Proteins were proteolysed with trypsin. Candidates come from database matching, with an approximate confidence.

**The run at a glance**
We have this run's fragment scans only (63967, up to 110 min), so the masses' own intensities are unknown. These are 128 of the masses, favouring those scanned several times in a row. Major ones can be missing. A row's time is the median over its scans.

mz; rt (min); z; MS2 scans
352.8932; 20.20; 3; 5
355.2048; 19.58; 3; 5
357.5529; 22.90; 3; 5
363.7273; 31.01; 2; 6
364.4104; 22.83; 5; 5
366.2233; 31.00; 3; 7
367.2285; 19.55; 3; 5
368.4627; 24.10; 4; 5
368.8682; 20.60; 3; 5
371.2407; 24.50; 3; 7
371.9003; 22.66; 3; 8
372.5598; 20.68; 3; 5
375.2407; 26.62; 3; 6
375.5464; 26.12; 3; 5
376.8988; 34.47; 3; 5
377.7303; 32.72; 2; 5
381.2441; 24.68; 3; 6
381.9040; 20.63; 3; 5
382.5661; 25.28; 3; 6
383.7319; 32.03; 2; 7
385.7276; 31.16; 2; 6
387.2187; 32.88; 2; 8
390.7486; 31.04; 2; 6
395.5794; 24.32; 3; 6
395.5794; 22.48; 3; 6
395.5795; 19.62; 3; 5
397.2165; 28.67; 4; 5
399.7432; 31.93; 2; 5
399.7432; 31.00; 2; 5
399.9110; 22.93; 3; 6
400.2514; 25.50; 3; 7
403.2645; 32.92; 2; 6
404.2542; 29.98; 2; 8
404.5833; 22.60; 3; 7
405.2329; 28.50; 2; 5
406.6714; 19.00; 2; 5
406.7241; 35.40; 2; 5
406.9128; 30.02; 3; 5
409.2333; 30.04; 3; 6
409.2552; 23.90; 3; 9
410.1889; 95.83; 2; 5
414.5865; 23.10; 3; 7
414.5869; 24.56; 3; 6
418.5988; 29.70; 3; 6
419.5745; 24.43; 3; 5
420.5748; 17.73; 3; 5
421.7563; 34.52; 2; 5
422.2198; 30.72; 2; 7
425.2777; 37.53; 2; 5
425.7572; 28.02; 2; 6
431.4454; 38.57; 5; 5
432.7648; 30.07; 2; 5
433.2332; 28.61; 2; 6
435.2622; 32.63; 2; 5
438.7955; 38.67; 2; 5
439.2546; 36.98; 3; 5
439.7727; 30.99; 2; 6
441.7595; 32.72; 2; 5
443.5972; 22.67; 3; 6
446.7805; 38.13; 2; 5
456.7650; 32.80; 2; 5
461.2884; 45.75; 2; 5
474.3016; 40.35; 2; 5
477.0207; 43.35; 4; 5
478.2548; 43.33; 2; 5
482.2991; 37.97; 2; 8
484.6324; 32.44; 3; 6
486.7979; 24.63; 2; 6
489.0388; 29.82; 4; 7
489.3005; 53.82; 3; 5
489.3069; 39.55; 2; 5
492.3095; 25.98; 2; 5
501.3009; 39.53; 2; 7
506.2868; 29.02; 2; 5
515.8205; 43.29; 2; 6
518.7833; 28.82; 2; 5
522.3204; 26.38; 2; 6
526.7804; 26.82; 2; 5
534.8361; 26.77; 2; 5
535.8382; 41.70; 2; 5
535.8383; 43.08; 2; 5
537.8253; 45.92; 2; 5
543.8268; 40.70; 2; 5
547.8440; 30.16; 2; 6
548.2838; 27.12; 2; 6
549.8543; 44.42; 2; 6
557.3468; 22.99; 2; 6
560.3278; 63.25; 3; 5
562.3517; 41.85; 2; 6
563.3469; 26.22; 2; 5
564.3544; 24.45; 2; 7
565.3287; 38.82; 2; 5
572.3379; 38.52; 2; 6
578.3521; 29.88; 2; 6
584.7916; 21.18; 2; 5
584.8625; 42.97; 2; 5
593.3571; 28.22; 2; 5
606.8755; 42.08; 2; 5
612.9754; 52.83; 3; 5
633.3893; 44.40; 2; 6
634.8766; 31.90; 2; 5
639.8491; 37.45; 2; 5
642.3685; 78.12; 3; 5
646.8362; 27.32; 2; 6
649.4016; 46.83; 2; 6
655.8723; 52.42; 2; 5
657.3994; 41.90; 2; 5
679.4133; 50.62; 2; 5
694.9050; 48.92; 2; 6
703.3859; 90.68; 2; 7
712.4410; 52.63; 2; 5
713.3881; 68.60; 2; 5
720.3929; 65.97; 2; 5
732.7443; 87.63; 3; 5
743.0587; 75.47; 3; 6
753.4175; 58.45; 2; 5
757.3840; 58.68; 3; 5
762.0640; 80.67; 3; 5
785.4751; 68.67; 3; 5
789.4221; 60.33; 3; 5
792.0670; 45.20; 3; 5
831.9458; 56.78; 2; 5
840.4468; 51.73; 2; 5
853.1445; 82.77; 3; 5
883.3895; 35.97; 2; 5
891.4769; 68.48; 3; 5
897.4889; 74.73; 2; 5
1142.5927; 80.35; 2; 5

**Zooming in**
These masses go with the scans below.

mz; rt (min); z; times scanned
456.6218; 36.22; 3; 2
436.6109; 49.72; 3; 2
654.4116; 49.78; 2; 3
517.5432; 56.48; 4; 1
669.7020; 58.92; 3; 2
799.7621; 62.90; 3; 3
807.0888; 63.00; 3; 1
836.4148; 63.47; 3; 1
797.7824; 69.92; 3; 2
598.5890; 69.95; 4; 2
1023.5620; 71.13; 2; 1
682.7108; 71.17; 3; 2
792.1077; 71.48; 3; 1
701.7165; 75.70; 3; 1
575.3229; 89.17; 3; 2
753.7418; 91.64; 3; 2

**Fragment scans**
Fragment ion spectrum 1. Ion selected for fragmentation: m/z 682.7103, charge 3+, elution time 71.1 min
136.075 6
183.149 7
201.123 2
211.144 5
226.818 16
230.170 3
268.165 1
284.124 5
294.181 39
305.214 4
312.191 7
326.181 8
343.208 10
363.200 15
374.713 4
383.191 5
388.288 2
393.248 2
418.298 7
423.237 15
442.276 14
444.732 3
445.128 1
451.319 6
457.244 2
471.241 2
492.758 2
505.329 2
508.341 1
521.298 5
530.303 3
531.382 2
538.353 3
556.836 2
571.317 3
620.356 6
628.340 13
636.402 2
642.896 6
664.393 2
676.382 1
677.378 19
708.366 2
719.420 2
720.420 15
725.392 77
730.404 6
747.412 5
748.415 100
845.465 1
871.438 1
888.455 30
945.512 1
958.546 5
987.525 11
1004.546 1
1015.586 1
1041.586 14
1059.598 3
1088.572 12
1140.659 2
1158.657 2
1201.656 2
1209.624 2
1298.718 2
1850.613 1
Match: (tmtpro)-LSDGAPLTVYPGEVPAR (confident, 99%)
Identified fragments: 136.075: imm Y, 183.149: internal-PL-CO, 201.123: internal-TV, 211.144: internal-PL, 268.165: internal-VPA, 284.124: internal-PGE, 294.181: internal-PLT-H2O, 305.214: cleaved tag, 312.191: internal-PLT, 326.181: y3-NH3, 343.208: y3, 363.200: y7^2, 383.191: internal-PGEV, 418.298: b1, 442.276: y4, 444.732: y8^2, 505.329: b2, 571.317: y5, 620.356: b3, 628.340: y6, 677.378: b4, 708.366: y7-NH3, 720.420: a5, 725.392: y7, 730.404: b5-H2O, 748.415: b5, 845.465: b6, 888.455: y8, 958.546: b7, 987.525: y9, 1041.586: b8-H2O, 1059.598: b8, 1088.572: y10, 1140.659: b9-H2O, 1158.657: b9, 1201.656: y11, 1298.718: y12

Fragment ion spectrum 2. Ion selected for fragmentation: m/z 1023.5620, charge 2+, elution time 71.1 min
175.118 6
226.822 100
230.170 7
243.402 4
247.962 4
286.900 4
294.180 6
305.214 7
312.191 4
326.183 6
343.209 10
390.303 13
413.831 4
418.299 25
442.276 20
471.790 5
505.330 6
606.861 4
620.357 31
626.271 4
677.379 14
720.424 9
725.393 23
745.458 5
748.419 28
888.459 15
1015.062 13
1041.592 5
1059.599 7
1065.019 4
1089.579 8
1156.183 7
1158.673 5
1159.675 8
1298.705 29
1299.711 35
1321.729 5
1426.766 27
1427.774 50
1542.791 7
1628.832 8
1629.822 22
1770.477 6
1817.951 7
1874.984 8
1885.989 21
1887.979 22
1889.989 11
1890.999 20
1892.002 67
The same neutral mass as scan 1, in a different charge state and at about the same time. Shared peaks include scan 1's b5, b8, b9, y3, y4, y7, y8 and y12.
Match: (tmtpro)-LSDGAPLTVYPGEVPAR (confident, 99%)
Identified fragments: 175.118: y1, 294.180: internal-PLT-H2O, 305.214: cleaved tag, 312.191: internal-PLT, 326.183: y3-NH3, 343.209: y3, 390.303: a1, 418.299: b1, 442.276: y4, 505.330: b2, 620.357: b3, 677.379: b4, 720.424: a5, 725.393: y7, 748.419: b5, 888.459: y8, 1041.592: b8-H2O, 1059.599: b8, 1158.673: b9, 1159.675: b9 13C, 1298.705: y12, 1299.711: y12 13C, 1321.729: b10, 1426.766: y14, 1628.832: y16

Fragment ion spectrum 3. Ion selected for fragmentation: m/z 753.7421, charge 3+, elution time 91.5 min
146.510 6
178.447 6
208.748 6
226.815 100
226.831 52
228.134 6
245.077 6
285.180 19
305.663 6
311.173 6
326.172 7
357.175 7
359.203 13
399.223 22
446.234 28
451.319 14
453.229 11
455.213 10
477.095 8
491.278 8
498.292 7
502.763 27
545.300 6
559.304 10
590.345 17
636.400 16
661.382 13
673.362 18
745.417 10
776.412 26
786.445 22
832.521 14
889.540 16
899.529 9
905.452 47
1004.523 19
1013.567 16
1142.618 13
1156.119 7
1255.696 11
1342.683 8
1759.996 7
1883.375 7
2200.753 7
Match: (tmtpro)-DAVADEVLENLLQVSPSR (confident, 99%)
Identified fragments: 228.134: internal-NL, 245.077: internal-DE, 357.175: internal-LEN, 359.203: y3, 446.234: y4, 491.278: b2, 545.300: y5, 590.345: b3, 661.382: b4, 673.362: y6, 776.412: b5, 786.445: y7, 899.529: y8, 905.452: b6, 1004.523: b7, 1013.567: y9, 1142.618: y10, 1255.696: y11, 1342.683: b10-H2O

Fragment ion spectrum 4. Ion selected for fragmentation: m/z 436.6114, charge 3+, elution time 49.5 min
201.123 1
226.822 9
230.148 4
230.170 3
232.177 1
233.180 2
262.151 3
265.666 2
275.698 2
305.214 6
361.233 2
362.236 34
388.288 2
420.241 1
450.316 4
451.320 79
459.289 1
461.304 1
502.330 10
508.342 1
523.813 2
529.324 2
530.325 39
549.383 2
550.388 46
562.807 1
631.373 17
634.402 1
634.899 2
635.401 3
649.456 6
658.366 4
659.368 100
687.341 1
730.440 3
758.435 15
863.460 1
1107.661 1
Match: (tmtpro)-GPAEVVK(tmtpro) (confident, 99%)
Identified fragments: 275.698: y2^2, 305.214: cleaved tag, 362.236: b1, 451.320: y1, 459.289: b2, 502.330: a3, 530.325: b3, 550.388: y2, 631.373: a4, 649.456: y3, 659.368: b4, 730.440: a5, 758.435: b5

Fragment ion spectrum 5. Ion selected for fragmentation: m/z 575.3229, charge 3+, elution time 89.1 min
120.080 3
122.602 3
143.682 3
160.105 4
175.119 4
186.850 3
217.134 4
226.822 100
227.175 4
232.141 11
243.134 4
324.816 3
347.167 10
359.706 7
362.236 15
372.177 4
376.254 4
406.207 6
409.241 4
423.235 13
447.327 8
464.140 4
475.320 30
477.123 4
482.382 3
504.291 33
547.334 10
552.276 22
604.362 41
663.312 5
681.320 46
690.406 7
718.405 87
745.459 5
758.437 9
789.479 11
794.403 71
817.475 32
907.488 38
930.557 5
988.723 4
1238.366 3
Match: (tmtpro)-GIENVIIEEFTR (confident, 99%)
Identified fragments: 120.080: imm F, 175.119: y1, 227.175: internal-II, 243.134: internal-IE, 362.236: b1, 372.177: internal-IEE, 406.207: y3-NH3, 423.235: y3, 447.327: a2, 475.320: b2, 552.276: y4, 604.362: b3, 663.312: y5-H2O, 681.320: y5, 690.406: a4, 718.405: b4, 789.479: a5, 794.403: y6, 817.475: b5, 907.488: y7, 930.557: b6

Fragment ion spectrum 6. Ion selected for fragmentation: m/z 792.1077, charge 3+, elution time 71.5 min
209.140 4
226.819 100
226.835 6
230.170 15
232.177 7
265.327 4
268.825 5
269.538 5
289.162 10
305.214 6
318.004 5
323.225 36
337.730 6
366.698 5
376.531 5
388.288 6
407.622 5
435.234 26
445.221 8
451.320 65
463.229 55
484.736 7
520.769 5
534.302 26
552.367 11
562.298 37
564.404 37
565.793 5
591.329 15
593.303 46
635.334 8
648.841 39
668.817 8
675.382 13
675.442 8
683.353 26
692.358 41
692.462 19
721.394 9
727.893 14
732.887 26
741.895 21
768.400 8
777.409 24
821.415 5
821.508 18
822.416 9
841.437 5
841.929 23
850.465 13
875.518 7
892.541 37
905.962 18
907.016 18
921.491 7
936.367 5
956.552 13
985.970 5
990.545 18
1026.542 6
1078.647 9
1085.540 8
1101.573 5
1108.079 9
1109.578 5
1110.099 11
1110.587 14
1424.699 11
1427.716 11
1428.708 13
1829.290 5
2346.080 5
Match: (tmtpro)-Q(-nh3)LTHVLSDDSVAEQLK(tmtpro) (leaning, 65%)
Identified fragments: 305.214: cleaved tag, 451.320: y1, 564.404: y2, 591.329: b8^2, 648.841: b9^2, 675.442: y3-NH3, 683.353: b10-H2O^2, 692.358: b10^2, 692.462: y3, 732.887: b11-H2O^2, 741.895: b11^2, 768.400: b12-H2O^2, 777.409: b12^2, 821.508: y4, 841.929: b13^2, 875.518: y5-NH3, 892.541: y5, 905.962: b14^2, 1078.647: y7

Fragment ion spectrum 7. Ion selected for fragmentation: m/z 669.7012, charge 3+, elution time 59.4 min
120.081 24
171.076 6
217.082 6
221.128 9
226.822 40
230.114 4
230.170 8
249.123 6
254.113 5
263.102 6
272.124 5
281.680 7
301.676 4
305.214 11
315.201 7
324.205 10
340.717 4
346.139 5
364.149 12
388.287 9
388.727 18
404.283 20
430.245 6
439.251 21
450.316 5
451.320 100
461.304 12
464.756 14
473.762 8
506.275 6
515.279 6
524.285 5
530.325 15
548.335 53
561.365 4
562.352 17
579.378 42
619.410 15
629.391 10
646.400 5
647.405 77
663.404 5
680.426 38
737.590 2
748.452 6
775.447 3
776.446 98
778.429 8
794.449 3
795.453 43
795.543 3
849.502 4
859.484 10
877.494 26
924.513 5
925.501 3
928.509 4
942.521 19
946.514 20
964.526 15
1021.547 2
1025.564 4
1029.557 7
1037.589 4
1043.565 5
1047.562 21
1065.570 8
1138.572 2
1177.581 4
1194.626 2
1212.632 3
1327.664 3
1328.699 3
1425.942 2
Match: (tmtpro)-VGSVETSTFDTQK(tmtpro) (confident, 99%)
Identified fragments: 120.081: imm F, 217.082: internal-DT, 221.128: internal-TF-CO, 230.114: internal-TQ, 249.123: internal-TF, 263.102: internal-FD, 281.680: y2-NH3^2, 305.214: cleaved tag, 340.717: y3^2, 346.139: internal-TFD-H2O, 364.149: internal-TFD, 404.283: b1, 451.320: y1, 461.304: b2, 530.325: b3-H2O, 548.335: b3, 561.365: y2-H2O, 562.352: y2-NH3, 579.378: y2, 619.410: a4, 629.391: b4-H2O, 647.405: b4, 663.404: y3-NH3, 680.426: y3, 748.452: a5, 776.446: b5, 778.429: y4-NH3, 795.453: y4, 849.502: a6, 859.484: b6-H2O, 877.494: b6, 924.513: y5-H2O, 925.501: y5-NH3, 942.521: y5, 946.514: b7-H2O, 964.526: b7, 1025.564: y6-H2O, 1043.565: y6, 1047.562: b8-H2O, 1065.570: b8, 1194.626: b9-H2O, 1212.632: b9, 1327.664: b10

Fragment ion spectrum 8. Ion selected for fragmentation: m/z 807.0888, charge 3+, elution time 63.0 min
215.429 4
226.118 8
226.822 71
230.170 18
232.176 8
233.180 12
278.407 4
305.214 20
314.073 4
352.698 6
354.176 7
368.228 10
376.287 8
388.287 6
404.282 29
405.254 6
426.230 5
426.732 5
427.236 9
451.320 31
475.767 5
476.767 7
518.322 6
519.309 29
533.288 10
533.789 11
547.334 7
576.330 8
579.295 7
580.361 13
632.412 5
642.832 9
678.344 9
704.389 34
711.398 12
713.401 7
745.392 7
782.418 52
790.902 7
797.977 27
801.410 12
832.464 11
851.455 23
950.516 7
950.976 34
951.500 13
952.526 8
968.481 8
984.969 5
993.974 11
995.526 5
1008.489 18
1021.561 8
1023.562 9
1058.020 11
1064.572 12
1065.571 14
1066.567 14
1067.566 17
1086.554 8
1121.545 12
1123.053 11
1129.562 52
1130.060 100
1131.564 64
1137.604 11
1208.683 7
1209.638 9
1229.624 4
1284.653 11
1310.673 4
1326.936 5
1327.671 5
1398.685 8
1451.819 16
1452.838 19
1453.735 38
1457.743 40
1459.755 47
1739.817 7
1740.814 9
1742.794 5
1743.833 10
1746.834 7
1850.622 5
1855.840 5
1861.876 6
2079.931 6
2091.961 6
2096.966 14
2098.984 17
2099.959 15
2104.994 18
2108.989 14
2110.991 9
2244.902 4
Match: no confident match

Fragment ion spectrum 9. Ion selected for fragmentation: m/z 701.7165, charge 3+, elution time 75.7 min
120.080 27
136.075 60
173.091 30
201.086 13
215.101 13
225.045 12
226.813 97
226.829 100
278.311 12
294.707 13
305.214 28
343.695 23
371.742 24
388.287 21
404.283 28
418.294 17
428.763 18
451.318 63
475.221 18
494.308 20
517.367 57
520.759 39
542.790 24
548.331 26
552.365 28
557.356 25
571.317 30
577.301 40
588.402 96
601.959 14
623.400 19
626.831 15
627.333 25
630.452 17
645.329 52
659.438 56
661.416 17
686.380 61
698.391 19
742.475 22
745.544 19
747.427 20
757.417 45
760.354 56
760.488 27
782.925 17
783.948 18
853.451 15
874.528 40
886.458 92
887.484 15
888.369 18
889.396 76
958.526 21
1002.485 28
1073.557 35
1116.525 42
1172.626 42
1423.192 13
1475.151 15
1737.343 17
Match: (tmtpro)-VIAATNLNLEDAVENGR (leaning, 70%); (tmtpro)-VIAATNLNLDEAVENGR (doubtful, 25%)
Different peptides fit this precursor.
Identified fragments for the leading candidate: 305.214: cleaved tag, 404.283: b1, 475.221: y4, 517.367: b2, 588.402: b3, 645.329: y6, 659.438: b4, 742.475: b5-H2O, 760.354: y7, 760.488: b5, 874.528: b6, 889.396: y8, 1002.485: y9, 1116.525: y10

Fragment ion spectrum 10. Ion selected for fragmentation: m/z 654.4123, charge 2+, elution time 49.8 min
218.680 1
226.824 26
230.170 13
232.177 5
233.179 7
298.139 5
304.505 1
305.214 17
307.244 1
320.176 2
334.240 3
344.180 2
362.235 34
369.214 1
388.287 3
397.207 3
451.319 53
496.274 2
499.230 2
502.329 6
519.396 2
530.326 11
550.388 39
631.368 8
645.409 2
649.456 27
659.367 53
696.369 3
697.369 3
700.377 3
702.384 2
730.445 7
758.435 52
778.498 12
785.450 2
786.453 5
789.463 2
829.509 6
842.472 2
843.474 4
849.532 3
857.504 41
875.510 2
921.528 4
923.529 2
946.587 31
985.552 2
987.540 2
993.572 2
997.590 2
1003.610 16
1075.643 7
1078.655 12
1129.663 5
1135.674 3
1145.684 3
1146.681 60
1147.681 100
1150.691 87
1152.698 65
Same neutral mass as scan 4, in a different charge state and at about the same time. The peaks in common include that scan's b1, b3, b4, b5, y1, y2 and y3.
Match: (tmtpro)-GPAEVVK(tmtpro) (confident, 99%)
Identified fragments: 298.139: internal-PAE, 305.214: cleaved tag, 334.240: a1, 362.235: b1, 397.207: internal-PAEV, 451.319: y1, 496.274: internal-PAEVV, 502.329: a3, 530.326: b3, 550.388: y2, 631.368: a4, 645.409: precursor-H2O^2, 649.456: y3, 659.367: b4, 730.445: a5, 758.435: b5, 778.498: y4, 829.509: a6, 849.532: y5, 857.504: b6, 946.587: y6

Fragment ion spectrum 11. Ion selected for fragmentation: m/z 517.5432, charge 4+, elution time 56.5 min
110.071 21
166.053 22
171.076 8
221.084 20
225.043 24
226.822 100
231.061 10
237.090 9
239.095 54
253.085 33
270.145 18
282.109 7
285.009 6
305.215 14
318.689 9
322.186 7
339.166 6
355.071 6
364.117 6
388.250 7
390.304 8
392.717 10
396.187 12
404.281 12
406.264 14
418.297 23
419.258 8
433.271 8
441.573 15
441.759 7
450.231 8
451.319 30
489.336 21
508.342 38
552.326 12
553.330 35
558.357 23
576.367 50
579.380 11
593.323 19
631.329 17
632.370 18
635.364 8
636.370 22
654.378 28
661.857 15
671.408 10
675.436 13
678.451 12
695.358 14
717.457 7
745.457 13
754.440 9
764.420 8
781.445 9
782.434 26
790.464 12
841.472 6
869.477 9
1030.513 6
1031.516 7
Match: (tmtpro)-AGAAGLHIEDQVGAK(tmtpro) with a sodium ion in place of a proton (+21.982 Da) (unlocalised) (fairly confident, 85%)
Identified fragments: 110.071: imm H, 305.215: cleaved tag, 433.271: b2, 441.573: y9^3, 441.759: b7^2, 451.319: y1, 579.380: y3, 593.323: y8^2, 631.329: b10^2, 632.370: b5, 661.857: y9^2, 678.451: y4, 695.358: b11^2, 717.457: a6, 745.457: b6, 782.434: y12^2

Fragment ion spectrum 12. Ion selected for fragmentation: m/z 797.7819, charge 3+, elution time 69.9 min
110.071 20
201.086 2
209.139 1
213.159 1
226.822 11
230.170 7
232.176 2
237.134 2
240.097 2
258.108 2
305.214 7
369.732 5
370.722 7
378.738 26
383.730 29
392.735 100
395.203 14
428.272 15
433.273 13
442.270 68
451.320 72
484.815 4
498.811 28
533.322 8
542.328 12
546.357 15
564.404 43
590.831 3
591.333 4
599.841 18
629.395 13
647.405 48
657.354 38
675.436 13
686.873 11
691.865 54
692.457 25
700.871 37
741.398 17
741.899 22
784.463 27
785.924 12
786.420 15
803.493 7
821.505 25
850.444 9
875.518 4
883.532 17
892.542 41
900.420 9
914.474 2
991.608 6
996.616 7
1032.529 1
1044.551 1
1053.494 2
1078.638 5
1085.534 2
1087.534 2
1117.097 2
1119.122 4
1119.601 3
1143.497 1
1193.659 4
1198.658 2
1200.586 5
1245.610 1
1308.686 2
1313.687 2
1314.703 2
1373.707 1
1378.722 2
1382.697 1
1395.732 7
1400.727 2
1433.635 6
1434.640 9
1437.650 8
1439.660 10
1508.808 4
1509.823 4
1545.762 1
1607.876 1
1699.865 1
Match: (tmtpro)-QLTHVLSDDSVAEQLK(tmtpro) (confident, 99%)
Identified fragments: 110.071: imm H, 201.086: internal-AE, 209.139: internal-HV-CO, 213.159: internal-VL, 237.134: internal-HV, 240.097: internal-EQ-H2O, 258.108: internal-EQ, 305.214: cleaved tag, 383.730: b4-H2O^2, 392.735: b4^2, 433.273: b1, 442.270: b5^2, 451.320: y1, 498.811: b6^2, 533.322: b7-H2O^2, 542.328: b7^2, 546.357: b2, 564.404: y2, 590.831: b8-H2O^2, 591.333: b8-NH3^2, 599.841: b8^2, 629.395: b3-H2O, 647.405: b3, 657.354: b9^2, 675.436: y3-NH3, 691.865: b10-H2O^2, 692.457: y3, 700.871: b10^2, 741.398: b11-H2O^2, 741.899: b11-H2O^2 13C, 784.463: b4, 785.924: b12^2, 786.420: b12^2 13C, 803.493: y4-H2O, 821.505: y4, 850.444: b13^2, 875.518: y5-NH3, 883.532: b5, 892.542: y5, 914.474: b14^2, 991.608: y6, 996.616: b6, 1078.638: y7, 1193.659: y8, 1308.686: y9, 1395.732: y10, 1400.727: b10, 1508.808: y11, 1509.823: y11 13C, 1607.876: y12

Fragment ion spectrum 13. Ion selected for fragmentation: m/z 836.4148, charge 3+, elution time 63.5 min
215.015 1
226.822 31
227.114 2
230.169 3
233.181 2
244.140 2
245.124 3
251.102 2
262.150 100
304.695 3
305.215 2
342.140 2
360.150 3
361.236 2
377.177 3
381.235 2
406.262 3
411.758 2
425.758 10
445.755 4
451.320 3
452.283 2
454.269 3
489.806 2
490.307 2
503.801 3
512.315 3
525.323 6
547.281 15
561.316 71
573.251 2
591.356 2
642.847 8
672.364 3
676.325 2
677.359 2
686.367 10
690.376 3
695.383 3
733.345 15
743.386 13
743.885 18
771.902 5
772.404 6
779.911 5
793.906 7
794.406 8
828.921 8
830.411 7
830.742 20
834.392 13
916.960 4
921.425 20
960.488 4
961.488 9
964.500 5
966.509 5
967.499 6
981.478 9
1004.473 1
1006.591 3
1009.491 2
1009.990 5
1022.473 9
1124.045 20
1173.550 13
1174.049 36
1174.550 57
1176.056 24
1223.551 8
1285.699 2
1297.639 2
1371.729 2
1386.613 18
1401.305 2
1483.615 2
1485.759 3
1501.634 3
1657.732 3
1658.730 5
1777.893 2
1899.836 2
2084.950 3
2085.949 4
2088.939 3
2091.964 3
Match: (tmtpro)-FRLEGVDYSNTSTGEGLDSR (confident, 99%)
Identified fragments: 244.140: y2-H2O, 245.124: y2-NH3, 251.102: internal-YS, 262.150: y2, 304.695: b2^2, 305.215: cleaved tag, 360.150: y3-NH3, 361.236: b3^2, 377.177: y3, 425.758: b4^2, 445.755: b5-NH3^2, 452.283: b1, 454.269: b5^2, 503.801: b6^2, 547.281: y5, 561.316: b7^2, 591.356: b2-NH3, 642.847: b8^2, 676.325: y6, 677.359: b9-H2O^2, 686.367: b9^2, 733.345: y7, 743.386: b10^2, 743.885: b10^2 13C, 793.906: b11^2, 794.406: b11^2 13C, 830.411: precursor-H2O^3, 830.742: precursor-NH3^3, 834.392: y8, 921.425: y9, 1006.591: b6, 1009.491: b16^2, 1009.990: b16^2 13C, 1022.473: y10, 1223.551: y12, 1371.729: b9, 1386.613: y13, 1483.615: y14-H2O, 1485.759: b10, 1501.634: y14, 1657.732: y16, 1658.730: y16 13C, 1899.836: y18

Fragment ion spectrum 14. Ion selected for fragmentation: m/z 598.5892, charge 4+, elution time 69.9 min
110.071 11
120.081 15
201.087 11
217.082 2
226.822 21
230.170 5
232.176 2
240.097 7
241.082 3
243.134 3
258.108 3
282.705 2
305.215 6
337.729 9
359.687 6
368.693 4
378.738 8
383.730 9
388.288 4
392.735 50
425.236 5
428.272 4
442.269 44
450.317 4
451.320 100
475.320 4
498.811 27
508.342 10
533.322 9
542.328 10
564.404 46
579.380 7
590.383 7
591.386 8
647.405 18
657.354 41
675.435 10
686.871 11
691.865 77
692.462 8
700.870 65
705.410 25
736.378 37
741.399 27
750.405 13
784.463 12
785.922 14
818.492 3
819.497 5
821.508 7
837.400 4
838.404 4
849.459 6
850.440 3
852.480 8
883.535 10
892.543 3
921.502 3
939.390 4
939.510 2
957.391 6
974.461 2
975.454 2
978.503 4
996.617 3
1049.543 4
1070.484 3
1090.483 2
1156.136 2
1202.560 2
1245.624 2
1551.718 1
The same neutral mass as scan 12, at another charge and at about the same time. Shared peaks include scan 12's b10^2, b12^2, b13^2, y1, y2, y3, y4 and y5.
Match: (tmtpro)-QLTHVLSDDSVAEQLK(tmtpro) (confident, 99%)
Identified fragments: 110.071: imm H, 201.087: internal-AE, 240.097: internal-EQ-H2O, 258.108: internal-EQ, 282.705: y2^2, 305.215: cleaved tag, 383.730: b4-H2O^2, 392.735: b4^2, 442.269: b5^2, 451.320: y1, 498.811: b6^2, 533.322: b7-H2O^2, 542.328: b7^2, 564.404: y2, 647.405: b3, 657.354: b9^2, 675.435: y3-NH3, 691.865: b10-H2O^2, 692.462: y3, 700.870: b10^2, 741.399: b11-H2O^2, 750.405: b11^2, 784.463: b4, 785.922: b12^2, 821.508: y4, 850.440: b13^2, 883.535: b5, 892.543: y5, 996.617: b6

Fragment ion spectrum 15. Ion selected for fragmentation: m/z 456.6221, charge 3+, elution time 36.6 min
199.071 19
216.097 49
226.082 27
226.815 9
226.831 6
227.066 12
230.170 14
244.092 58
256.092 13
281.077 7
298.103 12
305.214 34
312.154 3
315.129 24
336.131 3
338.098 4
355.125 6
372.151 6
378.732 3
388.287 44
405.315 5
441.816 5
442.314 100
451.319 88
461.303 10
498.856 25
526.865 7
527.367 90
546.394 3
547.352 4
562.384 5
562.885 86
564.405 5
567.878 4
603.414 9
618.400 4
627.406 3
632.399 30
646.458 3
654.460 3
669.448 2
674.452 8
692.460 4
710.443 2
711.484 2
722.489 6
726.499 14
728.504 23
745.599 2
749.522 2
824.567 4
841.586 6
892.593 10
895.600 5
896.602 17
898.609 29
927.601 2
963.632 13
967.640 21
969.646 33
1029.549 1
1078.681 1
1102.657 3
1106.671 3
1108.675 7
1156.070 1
Match: NEAGLK(tmtpro)K(tmtpro) (confident, 99%)
Identified fragments: 216.097: a2, 226.082: b2-H2O, 227.066: b2-NH3, 244.092: b2, 298.103: b3-NH3, 305.214: cleaved tag, 315.129: b3, 355.125: b4-NH3, 372.151: b4, 442.314: y2^2, 451.319: y1, 498.856: y3^2, 527.367: y4^2, 546.394: internal-LK(tmtpro), 562.885: y5^2, 603.414: internal-GLK(tmtpro), 618.400: y6-H2O^2, 627.406: y6^2, 674.452: internal-AGLK(tmtpro)

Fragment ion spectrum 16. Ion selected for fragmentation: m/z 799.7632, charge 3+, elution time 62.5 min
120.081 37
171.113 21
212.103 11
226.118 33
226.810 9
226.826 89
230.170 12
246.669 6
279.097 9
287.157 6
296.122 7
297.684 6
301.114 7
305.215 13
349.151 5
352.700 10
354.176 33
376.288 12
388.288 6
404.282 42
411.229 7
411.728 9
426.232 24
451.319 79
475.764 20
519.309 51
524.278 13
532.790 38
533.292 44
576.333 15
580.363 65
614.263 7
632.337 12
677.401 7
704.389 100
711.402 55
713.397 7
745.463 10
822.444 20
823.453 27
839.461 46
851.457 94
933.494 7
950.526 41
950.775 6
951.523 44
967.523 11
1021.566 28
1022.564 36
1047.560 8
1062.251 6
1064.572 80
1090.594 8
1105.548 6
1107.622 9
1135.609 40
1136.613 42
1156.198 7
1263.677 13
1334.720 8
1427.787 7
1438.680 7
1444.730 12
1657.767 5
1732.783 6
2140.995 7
Match: (tmtpro)-VDGQFVANPTPQQMEK(tmtpro) (confident, 99%)
Identified fragments: 120.081: imm F, 171.113: internal-VA, 212.103: internal-NP, 226.118: internal-PQ, 301.114: internal-DGQ, 305.215: cleaved tag, 354.176: internal-PQQ, 376.288: a1, 404.282: b1, 411.229: y4-H2O^2, 451.319: y1, 519.309: b2, 524.278: y6-NH3^2, 532.790: y6^2, 533.292: y6^2 13C, 576.333: b3, 580.363: y2, 614.263: internal-PQQME, 704.389: b4, 711.402: y3, 839.461: y4, 851.457: b5, 933.494: b6-NH3, 950.526: b6, 951.523: b6 13C, 967.523: y5, 1021.566: b7, 1022.564: b7 13C, 1064.572: y6, 1135.609: b8, 1136.613: b8 13C

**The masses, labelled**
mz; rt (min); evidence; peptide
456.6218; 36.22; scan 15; NEAGLK(tmtpro)K(tmtpro)
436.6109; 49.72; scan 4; (tmtpro)-GPAEVVK(tmtpro)
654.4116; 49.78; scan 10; (tmtpro)-GPAEVVK(tmtpro)
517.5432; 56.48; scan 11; (tmtpro)-AGAAGLHIEDQVGAK(tmtpro) with a sodium ion in place of a proton (+21.982 Da) (unlocalised)
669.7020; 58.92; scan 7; (tmtpro)-VGSVETSTFDTQK(tmtpro)
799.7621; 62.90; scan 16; (tmtpro)-VDGQFVANPTPQQMEK(tmtpro)
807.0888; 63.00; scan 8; unknown
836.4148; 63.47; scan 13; (tmtpro)-FRLEGVDYSNTSTGEGLDSR
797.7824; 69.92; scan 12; (tmtpro)-QLTHVLSDDSVAEQLK(tmtpro)
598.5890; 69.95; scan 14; (tmtpro)-QLTHVLSDDSVAEQLK(tmtpro)
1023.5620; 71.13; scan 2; (tmtpro)-LSDGAPLTVYPGEVPAR
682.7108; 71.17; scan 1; (tmtpro)-LSDGAPLTVYPGEVPAR
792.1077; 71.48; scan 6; (tmtpro)-Q(-nh3)LTHVLSDDSVAEQLK(tmtpro) (uncertain)
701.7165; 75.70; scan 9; (tmtpro)-VIAATNLNLEDAVENGR (uncertain)
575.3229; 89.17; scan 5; (tmtpro)-GIENVIIEEFTR
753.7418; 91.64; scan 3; (tmtpro)-DAVADEVLENLLQVSPSR